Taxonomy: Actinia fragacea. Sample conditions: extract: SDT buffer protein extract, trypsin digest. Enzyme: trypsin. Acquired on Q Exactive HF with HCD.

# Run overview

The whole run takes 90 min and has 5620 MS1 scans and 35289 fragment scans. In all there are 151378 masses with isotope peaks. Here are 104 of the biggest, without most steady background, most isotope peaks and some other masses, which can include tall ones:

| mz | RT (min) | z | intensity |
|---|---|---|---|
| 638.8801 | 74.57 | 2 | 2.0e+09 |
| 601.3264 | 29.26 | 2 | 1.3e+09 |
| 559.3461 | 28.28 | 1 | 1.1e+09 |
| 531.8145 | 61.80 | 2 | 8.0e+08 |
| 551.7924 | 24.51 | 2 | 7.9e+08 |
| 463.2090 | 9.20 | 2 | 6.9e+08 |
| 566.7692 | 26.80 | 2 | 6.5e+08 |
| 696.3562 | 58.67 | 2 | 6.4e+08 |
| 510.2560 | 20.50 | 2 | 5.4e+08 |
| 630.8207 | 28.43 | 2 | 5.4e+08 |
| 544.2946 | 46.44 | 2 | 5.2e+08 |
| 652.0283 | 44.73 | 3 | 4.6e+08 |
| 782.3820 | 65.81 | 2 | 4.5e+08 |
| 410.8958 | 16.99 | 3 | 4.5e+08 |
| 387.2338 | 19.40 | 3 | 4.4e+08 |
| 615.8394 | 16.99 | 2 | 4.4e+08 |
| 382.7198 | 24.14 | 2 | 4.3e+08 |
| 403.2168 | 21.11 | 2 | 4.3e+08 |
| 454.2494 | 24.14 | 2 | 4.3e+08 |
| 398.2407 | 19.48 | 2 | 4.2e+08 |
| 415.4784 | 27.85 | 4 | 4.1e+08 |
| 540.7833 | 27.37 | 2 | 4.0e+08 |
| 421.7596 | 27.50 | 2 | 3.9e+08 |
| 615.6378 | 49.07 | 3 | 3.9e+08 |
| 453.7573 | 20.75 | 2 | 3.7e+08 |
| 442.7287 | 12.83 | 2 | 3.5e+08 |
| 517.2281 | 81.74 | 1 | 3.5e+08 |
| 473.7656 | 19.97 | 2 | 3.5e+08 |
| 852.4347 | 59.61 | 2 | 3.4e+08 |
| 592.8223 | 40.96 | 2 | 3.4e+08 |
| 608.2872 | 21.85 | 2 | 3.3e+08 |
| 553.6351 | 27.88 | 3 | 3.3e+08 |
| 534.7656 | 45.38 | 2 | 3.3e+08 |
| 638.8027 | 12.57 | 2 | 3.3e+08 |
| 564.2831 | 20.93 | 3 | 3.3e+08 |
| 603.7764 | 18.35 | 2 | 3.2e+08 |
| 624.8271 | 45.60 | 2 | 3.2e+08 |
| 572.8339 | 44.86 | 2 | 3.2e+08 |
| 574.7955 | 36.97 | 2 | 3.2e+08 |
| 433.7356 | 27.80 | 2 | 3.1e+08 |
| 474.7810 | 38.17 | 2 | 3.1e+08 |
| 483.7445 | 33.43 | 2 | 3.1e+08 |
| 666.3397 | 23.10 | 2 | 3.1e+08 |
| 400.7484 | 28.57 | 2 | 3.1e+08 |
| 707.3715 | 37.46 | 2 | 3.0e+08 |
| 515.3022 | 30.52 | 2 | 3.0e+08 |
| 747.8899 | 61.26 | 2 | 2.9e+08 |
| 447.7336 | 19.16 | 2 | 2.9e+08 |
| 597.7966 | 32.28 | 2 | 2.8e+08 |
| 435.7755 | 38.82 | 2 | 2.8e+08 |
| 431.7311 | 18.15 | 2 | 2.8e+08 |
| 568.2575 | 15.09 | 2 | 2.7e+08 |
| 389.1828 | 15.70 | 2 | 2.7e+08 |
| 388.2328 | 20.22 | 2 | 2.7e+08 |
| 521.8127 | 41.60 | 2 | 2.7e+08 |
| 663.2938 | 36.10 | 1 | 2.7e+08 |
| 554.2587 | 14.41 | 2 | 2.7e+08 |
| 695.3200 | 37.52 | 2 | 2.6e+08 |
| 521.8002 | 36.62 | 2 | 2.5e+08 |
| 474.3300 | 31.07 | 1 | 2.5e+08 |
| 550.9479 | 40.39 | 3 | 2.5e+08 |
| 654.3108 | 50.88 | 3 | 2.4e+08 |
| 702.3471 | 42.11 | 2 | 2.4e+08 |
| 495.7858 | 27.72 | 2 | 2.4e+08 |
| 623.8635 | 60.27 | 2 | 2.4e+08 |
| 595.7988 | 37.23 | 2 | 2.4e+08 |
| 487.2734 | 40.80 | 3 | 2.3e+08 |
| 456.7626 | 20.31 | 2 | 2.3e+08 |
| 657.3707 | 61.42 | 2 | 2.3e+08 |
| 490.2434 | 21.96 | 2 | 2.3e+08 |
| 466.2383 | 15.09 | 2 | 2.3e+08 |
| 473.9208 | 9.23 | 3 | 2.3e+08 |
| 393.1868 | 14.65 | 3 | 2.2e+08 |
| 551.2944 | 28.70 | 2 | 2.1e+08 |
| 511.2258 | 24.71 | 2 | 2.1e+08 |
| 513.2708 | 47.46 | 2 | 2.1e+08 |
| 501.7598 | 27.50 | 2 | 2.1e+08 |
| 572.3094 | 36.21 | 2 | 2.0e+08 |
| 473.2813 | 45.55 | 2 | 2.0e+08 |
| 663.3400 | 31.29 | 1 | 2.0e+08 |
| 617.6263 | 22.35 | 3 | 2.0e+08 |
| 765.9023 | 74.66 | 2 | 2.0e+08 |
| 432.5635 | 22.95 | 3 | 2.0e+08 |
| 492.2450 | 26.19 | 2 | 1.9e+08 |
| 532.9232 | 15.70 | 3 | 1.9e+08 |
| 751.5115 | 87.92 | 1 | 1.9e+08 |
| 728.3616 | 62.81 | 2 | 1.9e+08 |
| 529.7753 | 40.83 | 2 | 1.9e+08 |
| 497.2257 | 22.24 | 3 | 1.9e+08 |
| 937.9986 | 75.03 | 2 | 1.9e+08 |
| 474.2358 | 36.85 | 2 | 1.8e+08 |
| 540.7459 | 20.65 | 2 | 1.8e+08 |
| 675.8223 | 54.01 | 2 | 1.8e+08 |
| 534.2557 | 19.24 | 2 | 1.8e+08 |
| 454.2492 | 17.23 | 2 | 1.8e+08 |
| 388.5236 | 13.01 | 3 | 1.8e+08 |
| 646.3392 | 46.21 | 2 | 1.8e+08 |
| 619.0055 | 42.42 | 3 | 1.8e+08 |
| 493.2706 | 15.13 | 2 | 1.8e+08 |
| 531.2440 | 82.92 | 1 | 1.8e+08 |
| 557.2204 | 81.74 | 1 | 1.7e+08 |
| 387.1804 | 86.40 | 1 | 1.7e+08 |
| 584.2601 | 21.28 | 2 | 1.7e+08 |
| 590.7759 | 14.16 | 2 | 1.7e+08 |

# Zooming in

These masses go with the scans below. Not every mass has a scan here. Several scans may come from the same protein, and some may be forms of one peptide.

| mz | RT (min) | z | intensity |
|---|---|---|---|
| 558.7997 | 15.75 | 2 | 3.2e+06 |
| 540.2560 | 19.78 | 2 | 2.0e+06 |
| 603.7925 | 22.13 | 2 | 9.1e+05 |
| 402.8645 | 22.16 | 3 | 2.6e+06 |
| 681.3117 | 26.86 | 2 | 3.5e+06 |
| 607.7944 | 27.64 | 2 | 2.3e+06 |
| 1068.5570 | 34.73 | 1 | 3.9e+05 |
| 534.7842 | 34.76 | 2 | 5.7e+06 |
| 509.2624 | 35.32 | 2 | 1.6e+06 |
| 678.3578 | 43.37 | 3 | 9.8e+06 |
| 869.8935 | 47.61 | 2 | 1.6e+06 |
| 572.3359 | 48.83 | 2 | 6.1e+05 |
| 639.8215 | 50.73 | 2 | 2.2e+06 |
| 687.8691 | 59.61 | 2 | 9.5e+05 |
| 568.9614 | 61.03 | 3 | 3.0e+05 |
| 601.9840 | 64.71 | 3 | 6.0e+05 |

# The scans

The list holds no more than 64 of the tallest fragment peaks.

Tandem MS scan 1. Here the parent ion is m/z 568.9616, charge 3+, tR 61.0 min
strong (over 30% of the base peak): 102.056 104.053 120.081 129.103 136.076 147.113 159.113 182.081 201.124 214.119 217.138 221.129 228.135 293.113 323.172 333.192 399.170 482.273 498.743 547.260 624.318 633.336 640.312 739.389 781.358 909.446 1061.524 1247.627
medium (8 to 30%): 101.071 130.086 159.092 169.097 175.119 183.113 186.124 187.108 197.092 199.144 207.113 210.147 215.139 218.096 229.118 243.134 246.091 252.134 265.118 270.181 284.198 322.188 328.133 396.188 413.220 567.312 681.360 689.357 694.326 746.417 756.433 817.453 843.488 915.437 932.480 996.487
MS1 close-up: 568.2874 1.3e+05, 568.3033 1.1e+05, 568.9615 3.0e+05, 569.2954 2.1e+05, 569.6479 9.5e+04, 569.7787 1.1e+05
Shortlist:
  VNMLSVEDALGKDWK [0.99]
Annotation: 147.113 (y1+) | 333.192 (y2+) | 633.336 (y5+) | 746.417 (y6+) | 817.453 (y7+) | 932.480 (y8+) | 1061.524 (y9+) | 1247.627 (y11+) | 624.318 (y11++) | 214.119 (b2+) | 129.103 (y1-H2O+) | 130.086 (y1-NH3+) | 197.092 (b2-NH3+) | 328.133 (b3-NH3+) | 186.124 (a2+) | 102.056 (Imm-E) | 104.053 (Imm-M) | 159.092 (Imm-W)

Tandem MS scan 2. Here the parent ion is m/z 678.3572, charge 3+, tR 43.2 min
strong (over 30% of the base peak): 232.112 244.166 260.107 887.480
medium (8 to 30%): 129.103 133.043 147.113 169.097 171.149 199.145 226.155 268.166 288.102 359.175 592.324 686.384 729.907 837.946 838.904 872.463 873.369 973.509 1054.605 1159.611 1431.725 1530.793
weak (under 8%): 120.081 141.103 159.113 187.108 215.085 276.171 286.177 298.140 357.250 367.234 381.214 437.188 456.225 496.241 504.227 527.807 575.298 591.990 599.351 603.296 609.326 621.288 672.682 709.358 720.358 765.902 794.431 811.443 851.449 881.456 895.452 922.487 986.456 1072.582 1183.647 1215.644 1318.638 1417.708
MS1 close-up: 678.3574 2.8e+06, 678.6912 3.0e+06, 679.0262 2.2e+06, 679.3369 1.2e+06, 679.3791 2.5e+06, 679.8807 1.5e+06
Shortlist: unknown

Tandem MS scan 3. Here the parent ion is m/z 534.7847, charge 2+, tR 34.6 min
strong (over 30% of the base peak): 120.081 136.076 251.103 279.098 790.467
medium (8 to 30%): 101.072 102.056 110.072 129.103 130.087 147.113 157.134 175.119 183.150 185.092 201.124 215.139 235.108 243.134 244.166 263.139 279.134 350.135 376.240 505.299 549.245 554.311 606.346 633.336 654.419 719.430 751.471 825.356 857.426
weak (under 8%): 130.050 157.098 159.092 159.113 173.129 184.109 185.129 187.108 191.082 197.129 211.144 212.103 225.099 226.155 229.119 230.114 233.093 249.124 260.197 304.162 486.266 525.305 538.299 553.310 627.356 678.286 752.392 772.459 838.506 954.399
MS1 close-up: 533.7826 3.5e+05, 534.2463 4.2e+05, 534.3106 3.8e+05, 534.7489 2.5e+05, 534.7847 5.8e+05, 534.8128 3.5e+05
Shortlist:
  DYALTSGTIK [0.99]
Annotation: 147.113 (y1+) | 260.197 (y2+) | 505.299 (y5+) | 606.346 (y6+) | 719.430 (y7+) | 790.467 (y8+) | 279.098 (b2+) | 350.135 (b3+) | 129.103 (y1-H2O+) | 130.087 (y1-NH3+) | 772.459 (y8-H2O+) | 251.103 (a2+) | 136.076 (Imm-Y)

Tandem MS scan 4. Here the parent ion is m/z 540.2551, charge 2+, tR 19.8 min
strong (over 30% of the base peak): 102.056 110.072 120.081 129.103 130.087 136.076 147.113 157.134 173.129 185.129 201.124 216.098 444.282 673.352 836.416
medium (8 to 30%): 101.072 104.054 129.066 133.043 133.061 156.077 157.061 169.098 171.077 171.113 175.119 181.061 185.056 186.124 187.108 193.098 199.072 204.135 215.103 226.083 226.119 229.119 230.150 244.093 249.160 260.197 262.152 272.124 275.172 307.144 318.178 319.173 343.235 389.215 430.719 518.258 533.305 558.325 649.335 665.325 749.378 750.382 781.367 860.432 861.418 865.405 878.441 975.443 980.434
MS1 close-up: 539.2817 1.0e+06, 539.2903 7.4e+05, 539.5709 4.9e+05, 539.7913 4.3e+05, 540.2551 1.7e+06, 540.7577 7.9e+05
Shortlist:
  VDEAFENAGK [0.99]
Annotation: 147.113 (y1+) | 204.135 (y2+) | 275.172 (y3+) | 389.215 (y4+) | 518.258 (y5+) | 665.325 (y6+) | 865.405 (y8+) | 980.434 (y9+) | 215.103 (b2+) | 129.103 (y1-H2O+) | 130.087 (y1-NH3+) | 186.124 (y2-H2O+) | 187.108 (a2+) | 102.056 (Imm-E) | 120.081 (Imm-F)

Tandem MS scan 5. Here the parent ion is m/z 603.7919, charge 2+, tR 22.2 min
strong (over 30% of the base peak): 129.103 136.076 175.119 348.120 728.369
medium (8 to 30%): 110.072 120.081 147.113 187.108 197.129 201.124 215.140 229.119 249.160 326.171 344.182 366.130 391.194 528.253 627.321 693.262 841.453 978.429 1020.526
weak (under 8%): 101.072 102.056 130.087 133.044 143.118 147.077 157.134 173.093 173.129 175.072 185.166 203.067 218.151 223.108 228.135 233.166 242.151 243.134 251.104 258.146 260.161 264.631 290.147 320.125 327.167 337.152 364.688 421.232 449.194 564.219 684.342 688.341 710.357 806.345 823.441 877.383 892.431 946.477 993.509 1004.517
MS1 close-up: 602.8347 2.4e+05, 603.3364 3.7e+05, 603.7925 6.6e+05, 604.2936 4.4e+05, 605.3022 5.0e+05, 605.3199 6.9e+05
Shortlist:
  DSYITVHTDR [0.99]
Annotation: 175.119 (y1+) | 290.147 (y2+) | 391.194 (y3+) | 528.253 (y4+) | 627.321 (y5+) | 728.369 (y6+) | 364.688 (y6++) | 841.453 (y7+) | 421.232 (y7++) | 1004.517 (y8+) | 203.067 (b2+) | 366.130 (b3+) | 710.357 (y6-H2O+) | 823.441 (y7-H2O+) | 348.120 (b3-H2O+) | 175.072 (a2+) | 173.129 (int TV-CO) | 197.129 (int IT-H2O) | 201.124 (int TV) | 215.140 (int IT) | 223.108 (int SY-CO) | 251.104 (int SY) | 110.072 (Imm-H) | 136.076 (Imm-Y)

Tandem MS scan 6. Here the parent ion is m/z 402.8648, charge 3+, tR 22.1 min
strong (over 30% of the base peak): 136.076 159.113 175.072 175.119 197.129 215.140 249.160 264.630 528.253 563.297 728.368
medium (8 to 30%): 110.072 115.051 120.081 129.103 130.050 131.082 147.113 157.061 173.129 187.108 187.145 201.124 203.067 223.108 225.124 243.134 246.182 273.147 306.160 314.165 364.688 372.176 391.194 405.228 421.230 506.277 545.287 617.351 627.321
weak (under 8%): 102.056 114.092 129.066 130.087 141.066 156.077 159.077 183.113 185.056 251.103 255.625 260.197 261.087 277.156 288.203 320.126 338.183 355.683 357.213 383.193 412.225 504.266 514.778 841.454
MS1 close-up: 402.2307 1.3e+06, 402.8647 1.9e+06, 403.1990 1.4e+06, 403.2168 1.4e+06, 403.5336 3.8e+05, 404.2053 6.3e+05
Same neutral mass as scan 5, in a different charge state and at about the same time. Recurring here: scan 5's y1+, y3+, y4+, y5+, y6+, y6++, y7+ and y7++.
Shortlist:
  DSYITVHTDR [0.99]
Annotation: 175.119 (y1+) | 391.194 (y3+) | 528.253 (y4+) | 264.630 (y4++) | 627.321 (y5+) | 314.165 (y5++) | 728.368 (y6+) | 364.688 (y6++) | 841.454 (y7+) | 421.230 (y7++) | 203.067 (b2+) | 255.625 (y4-H2O++) | 355.683 (y6-H2O++) | 412.225 (y7-H2O++) | 185.056 (b2-H2O+) | 175.072 (a2+) | 173.129 (int TV-CO) | 183.113 (int TV-H2O) | 187.145 (int IT-CO) | 197.129 (int IT-H2O) | 201.124 (int TV) | 215.140 (int IT) | 223.108 (int SY-CO) | 249.160 (int YI-CO) | 251.103 (int SY) | 277.156 (int YI) | 338.183 (int TVH) | 110.072 (Imm-H) | 136.076 (Imm-Y)

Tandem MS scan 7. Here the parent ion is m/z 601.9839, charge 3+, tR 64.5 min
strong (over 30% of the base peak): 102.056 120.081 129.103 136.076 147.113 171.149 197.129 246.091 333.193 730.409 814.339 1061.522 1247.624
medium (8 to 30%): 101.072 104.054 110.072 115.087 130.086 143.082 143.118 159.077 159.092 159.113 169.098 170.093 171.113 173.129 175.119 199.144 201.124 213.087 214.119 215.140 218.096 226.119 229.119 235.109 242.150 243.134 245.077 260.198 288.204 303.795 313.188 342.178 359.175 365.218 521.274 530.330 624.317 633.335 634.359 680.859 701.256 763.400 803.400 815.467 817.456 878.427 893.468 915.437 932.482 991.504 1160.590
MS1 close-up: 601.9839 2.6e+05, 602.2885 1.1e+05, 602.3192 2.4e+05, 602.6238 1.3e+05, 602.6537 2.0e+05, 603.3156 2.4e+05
Against scan 1, this peptide measures about 99.07 Da heavier. Shared peaks include that scan's y1+, y2+, y5+, y7+, y8+, y9+, y11+ and y11++. Moved by the same mass: that scan's b2+ to 313.188 (b3+ here).
Shortlist:
  VVNMLSVEDALGKDWK [0.99]
Annotation: 147.113 (y1+) | 333.193 (y2+) | 633.335 (y5+) | 817.456 (y7+) | 932.482 (y8+) | 1061.522 (y9+) | 1160.590 (y10+) | 1247.624 (y11+) | 624.317 (y11++) | 680.859 (y12++) | 803.400 (y14++) | 199.144 (b2+) | 313.188 (b3+) | 129.103 (y1-H2O+) | 130.086 (y1-NH3+) | 171.149 (a2+) | 242.150 (int ALG) | 359.175 (int NML) | 102.056 (Imm-E) | 104.054 (Imm-M) | 159.092 (Imm-W)

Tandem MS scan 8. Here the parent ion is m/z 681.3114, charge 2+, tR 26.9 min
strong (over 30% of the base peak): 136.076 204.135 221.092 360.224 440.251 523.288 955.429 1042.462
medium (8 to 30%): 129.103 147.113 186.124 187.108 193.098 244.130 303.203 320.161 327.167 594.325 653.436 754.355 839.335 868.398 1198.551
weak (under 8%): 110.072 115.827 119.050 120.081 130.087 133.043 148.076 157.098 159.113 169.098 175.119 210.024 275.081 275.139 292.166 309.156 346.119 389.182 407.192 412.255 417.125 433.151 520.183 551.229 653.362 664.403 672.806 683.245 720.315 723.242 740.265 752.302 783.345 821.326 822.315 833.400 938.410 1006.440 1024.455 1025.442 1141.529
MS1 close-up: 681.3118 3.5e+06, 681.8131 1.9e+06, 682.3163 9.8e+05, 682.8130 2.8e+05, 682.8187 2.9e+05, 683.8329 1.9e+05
Shortlist:
  YGVSSNC(cam)AYGVGK [0.99]
Annotation: 147.113 (y1+) | 204.135 (y2+) | 303.203 (y3+) | 360.224 (y4+) | 523.288 (y5+) | 594.325 (y6+) | 754.355 (y7+) | 868.398 (y8+) | 955.429 (y9+) | 1042.462 (y10+) | 1141.529 (y11+) | 1198.551 (y12+) | 221.092 (b2+) | 320.161 (b3+) | 407.192 (b4+) | 839.335 (b8+) | 129.103 (y1-H2O+) | 130.087 (y1-NH3+) | 186.124 (y2-H2O+) | 187.108 (y2-NH3+) | 938.410 (y9-NH3+) | 1024.455 (y10-H2O+) | 1025.442 (y10-NH3+) | 389.182 (b4-H2O+) | 821.326 (b8-H2O+) | 822.315 (b8-NH3+) | 193.098 (a2+) | 292.166 (a3+) | 157.098 (int GV) | 244.130 (int GVS) | 275.081 (int NC(cam)) | 346.119 (int NC(cam)A) | 433.151 (int SNC(cam)A) | 133.043 (Imm-C(cam)) | 136.076 (Imm-Y)

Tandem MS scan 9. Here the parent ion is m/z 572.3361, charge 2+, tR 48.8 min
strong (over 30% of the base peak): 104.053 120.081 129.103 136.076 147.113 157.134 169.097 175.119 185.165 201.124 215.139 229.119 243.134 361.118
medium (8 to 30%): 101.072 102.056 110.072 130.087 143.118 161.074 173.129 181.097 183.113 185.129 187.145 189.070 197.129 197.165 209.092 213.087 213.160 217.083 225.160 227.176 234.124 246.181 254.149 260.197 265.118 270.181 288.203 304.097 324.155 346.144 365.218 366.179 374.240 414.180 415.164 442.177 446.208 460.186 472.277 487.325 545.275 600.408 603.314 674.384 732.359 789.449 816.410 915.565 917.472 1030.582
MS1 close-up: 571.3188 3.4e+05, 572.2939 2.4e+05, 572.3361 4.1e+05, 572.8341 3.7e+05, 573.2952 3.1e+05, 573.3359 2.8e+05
Shortlist:
  LDDTVILQVK [0.98]
Annotation: 147.113 (y1+) | 246.181 (y2+) | 374.240 (y3+) | 487.325 (y4+) | 600.408 (y5+) | 1030.582 (y9+) | 229.119 (b2+) | 129.103 (y1-H2O+) | 130.087 (y1-NH3+) | 201.124 (a2+) | 101.072 (Imm-Q)

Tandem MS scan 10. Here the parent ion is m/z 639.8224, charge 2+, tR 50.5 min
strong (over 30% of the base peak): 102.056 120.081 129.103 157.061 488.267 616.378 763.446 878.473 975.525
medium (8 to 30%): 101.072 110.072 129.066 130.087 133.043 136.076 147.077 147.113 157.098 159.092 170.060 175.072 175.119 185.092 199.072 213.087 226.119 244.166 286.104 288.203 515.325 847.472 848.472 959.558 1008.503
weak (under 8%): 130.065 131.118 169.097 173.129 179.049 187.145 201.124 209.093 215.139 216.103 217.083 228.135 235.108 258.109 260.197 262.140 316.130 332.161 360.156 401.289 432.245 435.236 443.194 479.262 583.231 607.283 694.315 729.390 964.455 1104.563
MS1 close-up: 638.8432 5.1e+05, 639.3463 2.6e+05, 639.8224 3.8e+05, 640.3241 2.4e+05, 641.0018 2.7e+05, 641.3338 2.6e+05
Shortlist:
  SSEPDFTNIIR [0.99]
Annotation: 175.119 (y1+) | 288.203 (y2+) | 401.289 (y3+) | 515.325 (y4+) | 616.378 (y5+) | 763.446 (y6+) | 878.473 (y7+) | 975.525 (y8+) | 488.267 (y8++) | 1104.563 (y9+) | 175.072 (b2+) | 479.262 (y8-H2O++) | 157.061 (b2-H2O+) | 286.104 (b3-H2O+) | 147.077 (a2+) | 185.092 (int PD-CO) | 199.072 (int SE-H2O) | 213.087 (int PD) | 217.083 (int SE) | 228.135 (int NI) | 360.156 (int PDF) | 102.056 (Imm-E) | 120.081 (Imm-F)

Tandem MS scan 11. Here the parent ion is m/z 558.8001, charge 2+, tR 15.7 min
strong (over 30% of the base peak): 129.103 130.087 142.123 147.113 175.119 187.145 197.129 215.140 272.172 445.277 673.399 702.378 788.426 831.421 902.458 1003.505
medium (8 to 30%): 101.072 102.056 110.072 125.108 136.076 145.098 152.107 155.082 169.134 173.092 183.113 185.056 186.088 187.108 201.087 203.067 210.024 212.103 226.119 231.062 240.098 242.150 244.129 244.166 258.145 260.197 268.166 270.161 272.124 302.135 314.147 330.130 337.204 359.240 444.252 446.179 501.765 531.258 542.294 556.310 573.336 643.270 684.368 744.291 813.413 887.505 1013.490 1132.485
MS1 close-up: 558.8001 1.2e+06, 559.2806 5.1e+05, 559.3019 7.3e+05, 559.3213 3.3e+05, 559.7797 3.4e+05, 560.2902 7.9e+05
Shortlist:
  LTAEEQGQIK [0.99]
Annotation: 147.113 (y1+) | 260.197 (y2+) | 445.277 (y4+) | 573.336 (y5+) | 702.378 (y6+) | 831.421 (y7+) | 902.458 (y8+) | 1003.505 (y9+) | 215.140 (b2+) | 129.103 (y1-H2O+) | 130.087 (y1-NH3+) | 556.310 (y5-NH3+) | 684.368 (y6-H2O+) | 813.413 (y7-H2O+) | 197.129 (b2-H2O+) | 268.166 (b3-H2O+) | 187.145 (a2+) | 145.098 (int TA-CO) | 155.082 (int TA-H2O) | 173.092 (int TA) | 186.088 (int QG) | 201.087 (int AE) | 242.150 (int QI) | 302.135 (int TAE) | 314.147 (int QGQ) | 330.130 (int AEE) | 101.072 (Imm-Q) | 102.056 (Imm-E)

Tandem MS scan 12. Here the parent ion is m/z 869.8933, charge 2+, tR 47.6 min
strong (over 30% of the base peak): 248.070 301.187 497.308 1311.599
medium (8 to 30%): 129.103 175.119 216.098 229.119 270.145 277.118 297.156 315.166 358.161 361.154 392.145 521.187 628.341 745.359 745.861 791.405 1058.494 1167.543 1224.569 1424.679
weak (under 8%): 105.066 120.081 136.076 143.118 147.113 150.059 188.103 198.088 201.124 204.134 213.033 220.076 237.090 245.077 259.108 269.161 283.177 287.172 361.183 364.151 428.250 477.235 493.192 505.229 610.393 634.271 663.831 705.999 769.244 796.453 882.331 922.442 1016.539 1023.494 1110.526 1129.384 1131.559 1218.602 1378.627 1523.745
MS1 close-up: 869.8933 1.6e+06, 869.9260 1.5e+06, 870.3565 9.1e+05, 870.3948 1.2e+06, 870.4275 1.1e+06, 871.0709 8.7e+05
Shortlist:
  SC(cam)IC(cam)SDGYDAIPVPGK [0.99]
Annotation: 147.113 (y1+) | 204.134 (y2+) | 301.187 (y3+) | 497.308 (y5+) | 610.393 (y6+) | 796.453 (y8+) | 1016.539 (y10+) | 1131.559 (y11+) | 1218.602 (y12+) | 1378.627 (y13+) | 248.070 (b2+) | 361.154 (b3+) | 521.187 (b4+) | 1129.384 (b10+) | 129.103 (y1-H2O+) | 283.177 (y3-H2O+) | 220.076 (a2+) | 493.192 (a4+) | 136.076 (Imm-Y)

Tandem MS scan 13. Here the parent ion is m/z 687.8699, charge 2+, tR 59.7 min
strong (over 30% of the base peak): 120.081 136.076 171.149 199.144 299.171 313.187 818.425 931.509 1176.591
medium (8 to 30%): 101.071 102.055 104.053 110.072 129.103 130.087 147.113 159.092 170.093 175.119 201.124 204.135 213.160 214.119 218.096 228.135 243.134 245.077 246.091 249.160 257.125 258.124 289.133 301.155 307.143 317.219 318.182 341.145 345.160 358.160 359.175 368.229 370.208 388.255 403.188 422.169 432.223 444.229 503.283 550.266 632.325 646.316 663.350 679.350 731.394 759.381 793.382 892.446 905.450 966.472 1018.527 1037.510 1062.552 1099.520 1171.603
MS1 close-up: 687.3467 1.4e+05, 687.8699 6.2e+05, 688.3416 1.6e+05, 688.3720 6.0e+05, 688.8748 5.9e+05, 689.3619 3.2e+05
Relative to scan 7, the neutral mass is about 429.20 Da lighter. Recurring here: that scan's b2+, b3+ and y1+. Moved by the same mass: that scan's y5+ to 204.135 (y2+ here), y7+ to 388.255 (y4+ here), y8+ to 503.283 (y5+ here), y9+ to 632.325 (y6+ here), y10+ to 731.394 (y7+ here).
Shortlist:
  VVNMLSVEDALGK [0.99]
Annotation: 147.113 (y1+) | 204.135 (y2+) | 317.219 (y3+) | 388.255 (y4+) | 503.283 (y5+) | 632.325 (y6+) | 731.394 (y7+) | 818.425 (y8+) | 931.509 (y9+) | 1062.552 (y10+) | 1176.591 (y11+) | 199.144 (b2+) | 313.187 (b3+) | 444.229 (b4+) | 1171.603 (b11+) | 129.103 (y1-H2O+) | 130.087 (y1-NH3+) | 171.149 (a2+) | 679.350 (prec-NH3++) | 201.124 (int LS) | 214.119 (int VN) | 218.096 (int NM-CO) | 245.077 (int ED) | 246.091 (int NM) | 345.160 (int VNM) | 359.175 (int NML) | 102.055 (Imm-E) | 104.053 (Imm-M)

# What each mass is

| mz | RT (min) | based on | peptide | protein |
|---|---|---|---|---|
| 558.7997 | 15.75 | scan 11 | LTAEEQGQIK | Uncharacterized protein LOC116290055 (A0A6P8HJX8) |
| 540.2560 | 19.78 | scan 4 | VDEAFENAGK | Gelsolin, cytoplasmic-like (A0A6P8HEW3) |
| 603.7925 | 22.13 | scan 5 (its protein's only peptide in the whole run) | DSYITVHTDR | Metalloendopeptidase (A0A6P8ID79) (rests on one peptide) |
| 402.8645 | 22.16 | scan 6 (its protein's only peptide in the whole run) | DSYITVHTDR | Metalloendopeptidase (A0A6P8ID79) (rests on one peptide) |
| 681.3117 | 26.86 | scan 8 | YGVSSNC(cam)AYGVGK | Uncharacterized protein LOC116287167 (A0A6P8GZS5) |
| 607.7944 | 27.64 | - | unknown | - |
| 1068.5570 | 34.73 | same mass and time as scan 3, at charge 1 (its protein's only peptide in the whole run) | DYALTSGTIK | Elongin-C (A0A6P8IC78) (rests on one peptide) |
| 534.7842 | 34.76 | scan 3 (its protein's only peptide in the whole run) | DYALTSGTIK | Elongin-C (A0A6P8IC78) (rests on one peptide) |
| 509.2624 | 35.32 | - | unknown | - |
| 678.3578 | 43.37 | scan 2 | unknown | - |
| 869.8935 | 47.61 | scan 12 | SC(cam)IC(cam)SDGYDAIPVPGK | Uncharacterized protein LOC116287167 (A0A6P8GZS5) |
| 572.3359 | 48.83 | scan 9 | LDDTVILQVK | Gelsolin, cytoplasmic-like (A0A6P8HEW3) |
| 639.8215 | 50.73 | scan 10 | SSEPDFTNIIR | Uncharacterized protein LOC116287167 (A0A6P8GZS5) |
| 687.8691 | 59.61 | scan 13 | VVNMLSVEDALGK | Uncharacterized protein LOC116290055 (A0A6P8HJX8) |
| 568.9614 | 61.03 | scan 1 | VNMLSVEDALGKDWK | Uncharacterized protein LOC116290055 (A0A6P8HJX8) |
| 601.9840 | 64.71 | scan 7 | VVNMLSVEDALGKDWK | Uncharacterized protein LOC116290055 (A0A6P8HJX8) |

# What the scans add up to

- Scans 1, 7, 11 and 13: 4 peptides of Uncharacterized protein LOC116290055 (LOC116290055, A0A6P8HJX8, Actinia tenebrosa). These scans cover residues 199-214 and 222-231 of its 951 residues.
- Scans 4 and 9: 2 peptides of Gelsolin, cytoplasmic-like (LOC116290617, A0A6P8HEW3, Actinia tenebrosa). These scans cover residues 3-12 and 692-701 of its 828 residues.
- Scans 8, 10 and 12: 3 peptides of Uncharacterized protein LOC116287167 (LOC116287167, A0A6P8GZS5, Actinia tenebrosa). These scans cover residues 74-84, 120-132 and 262-277 of its 316 residues.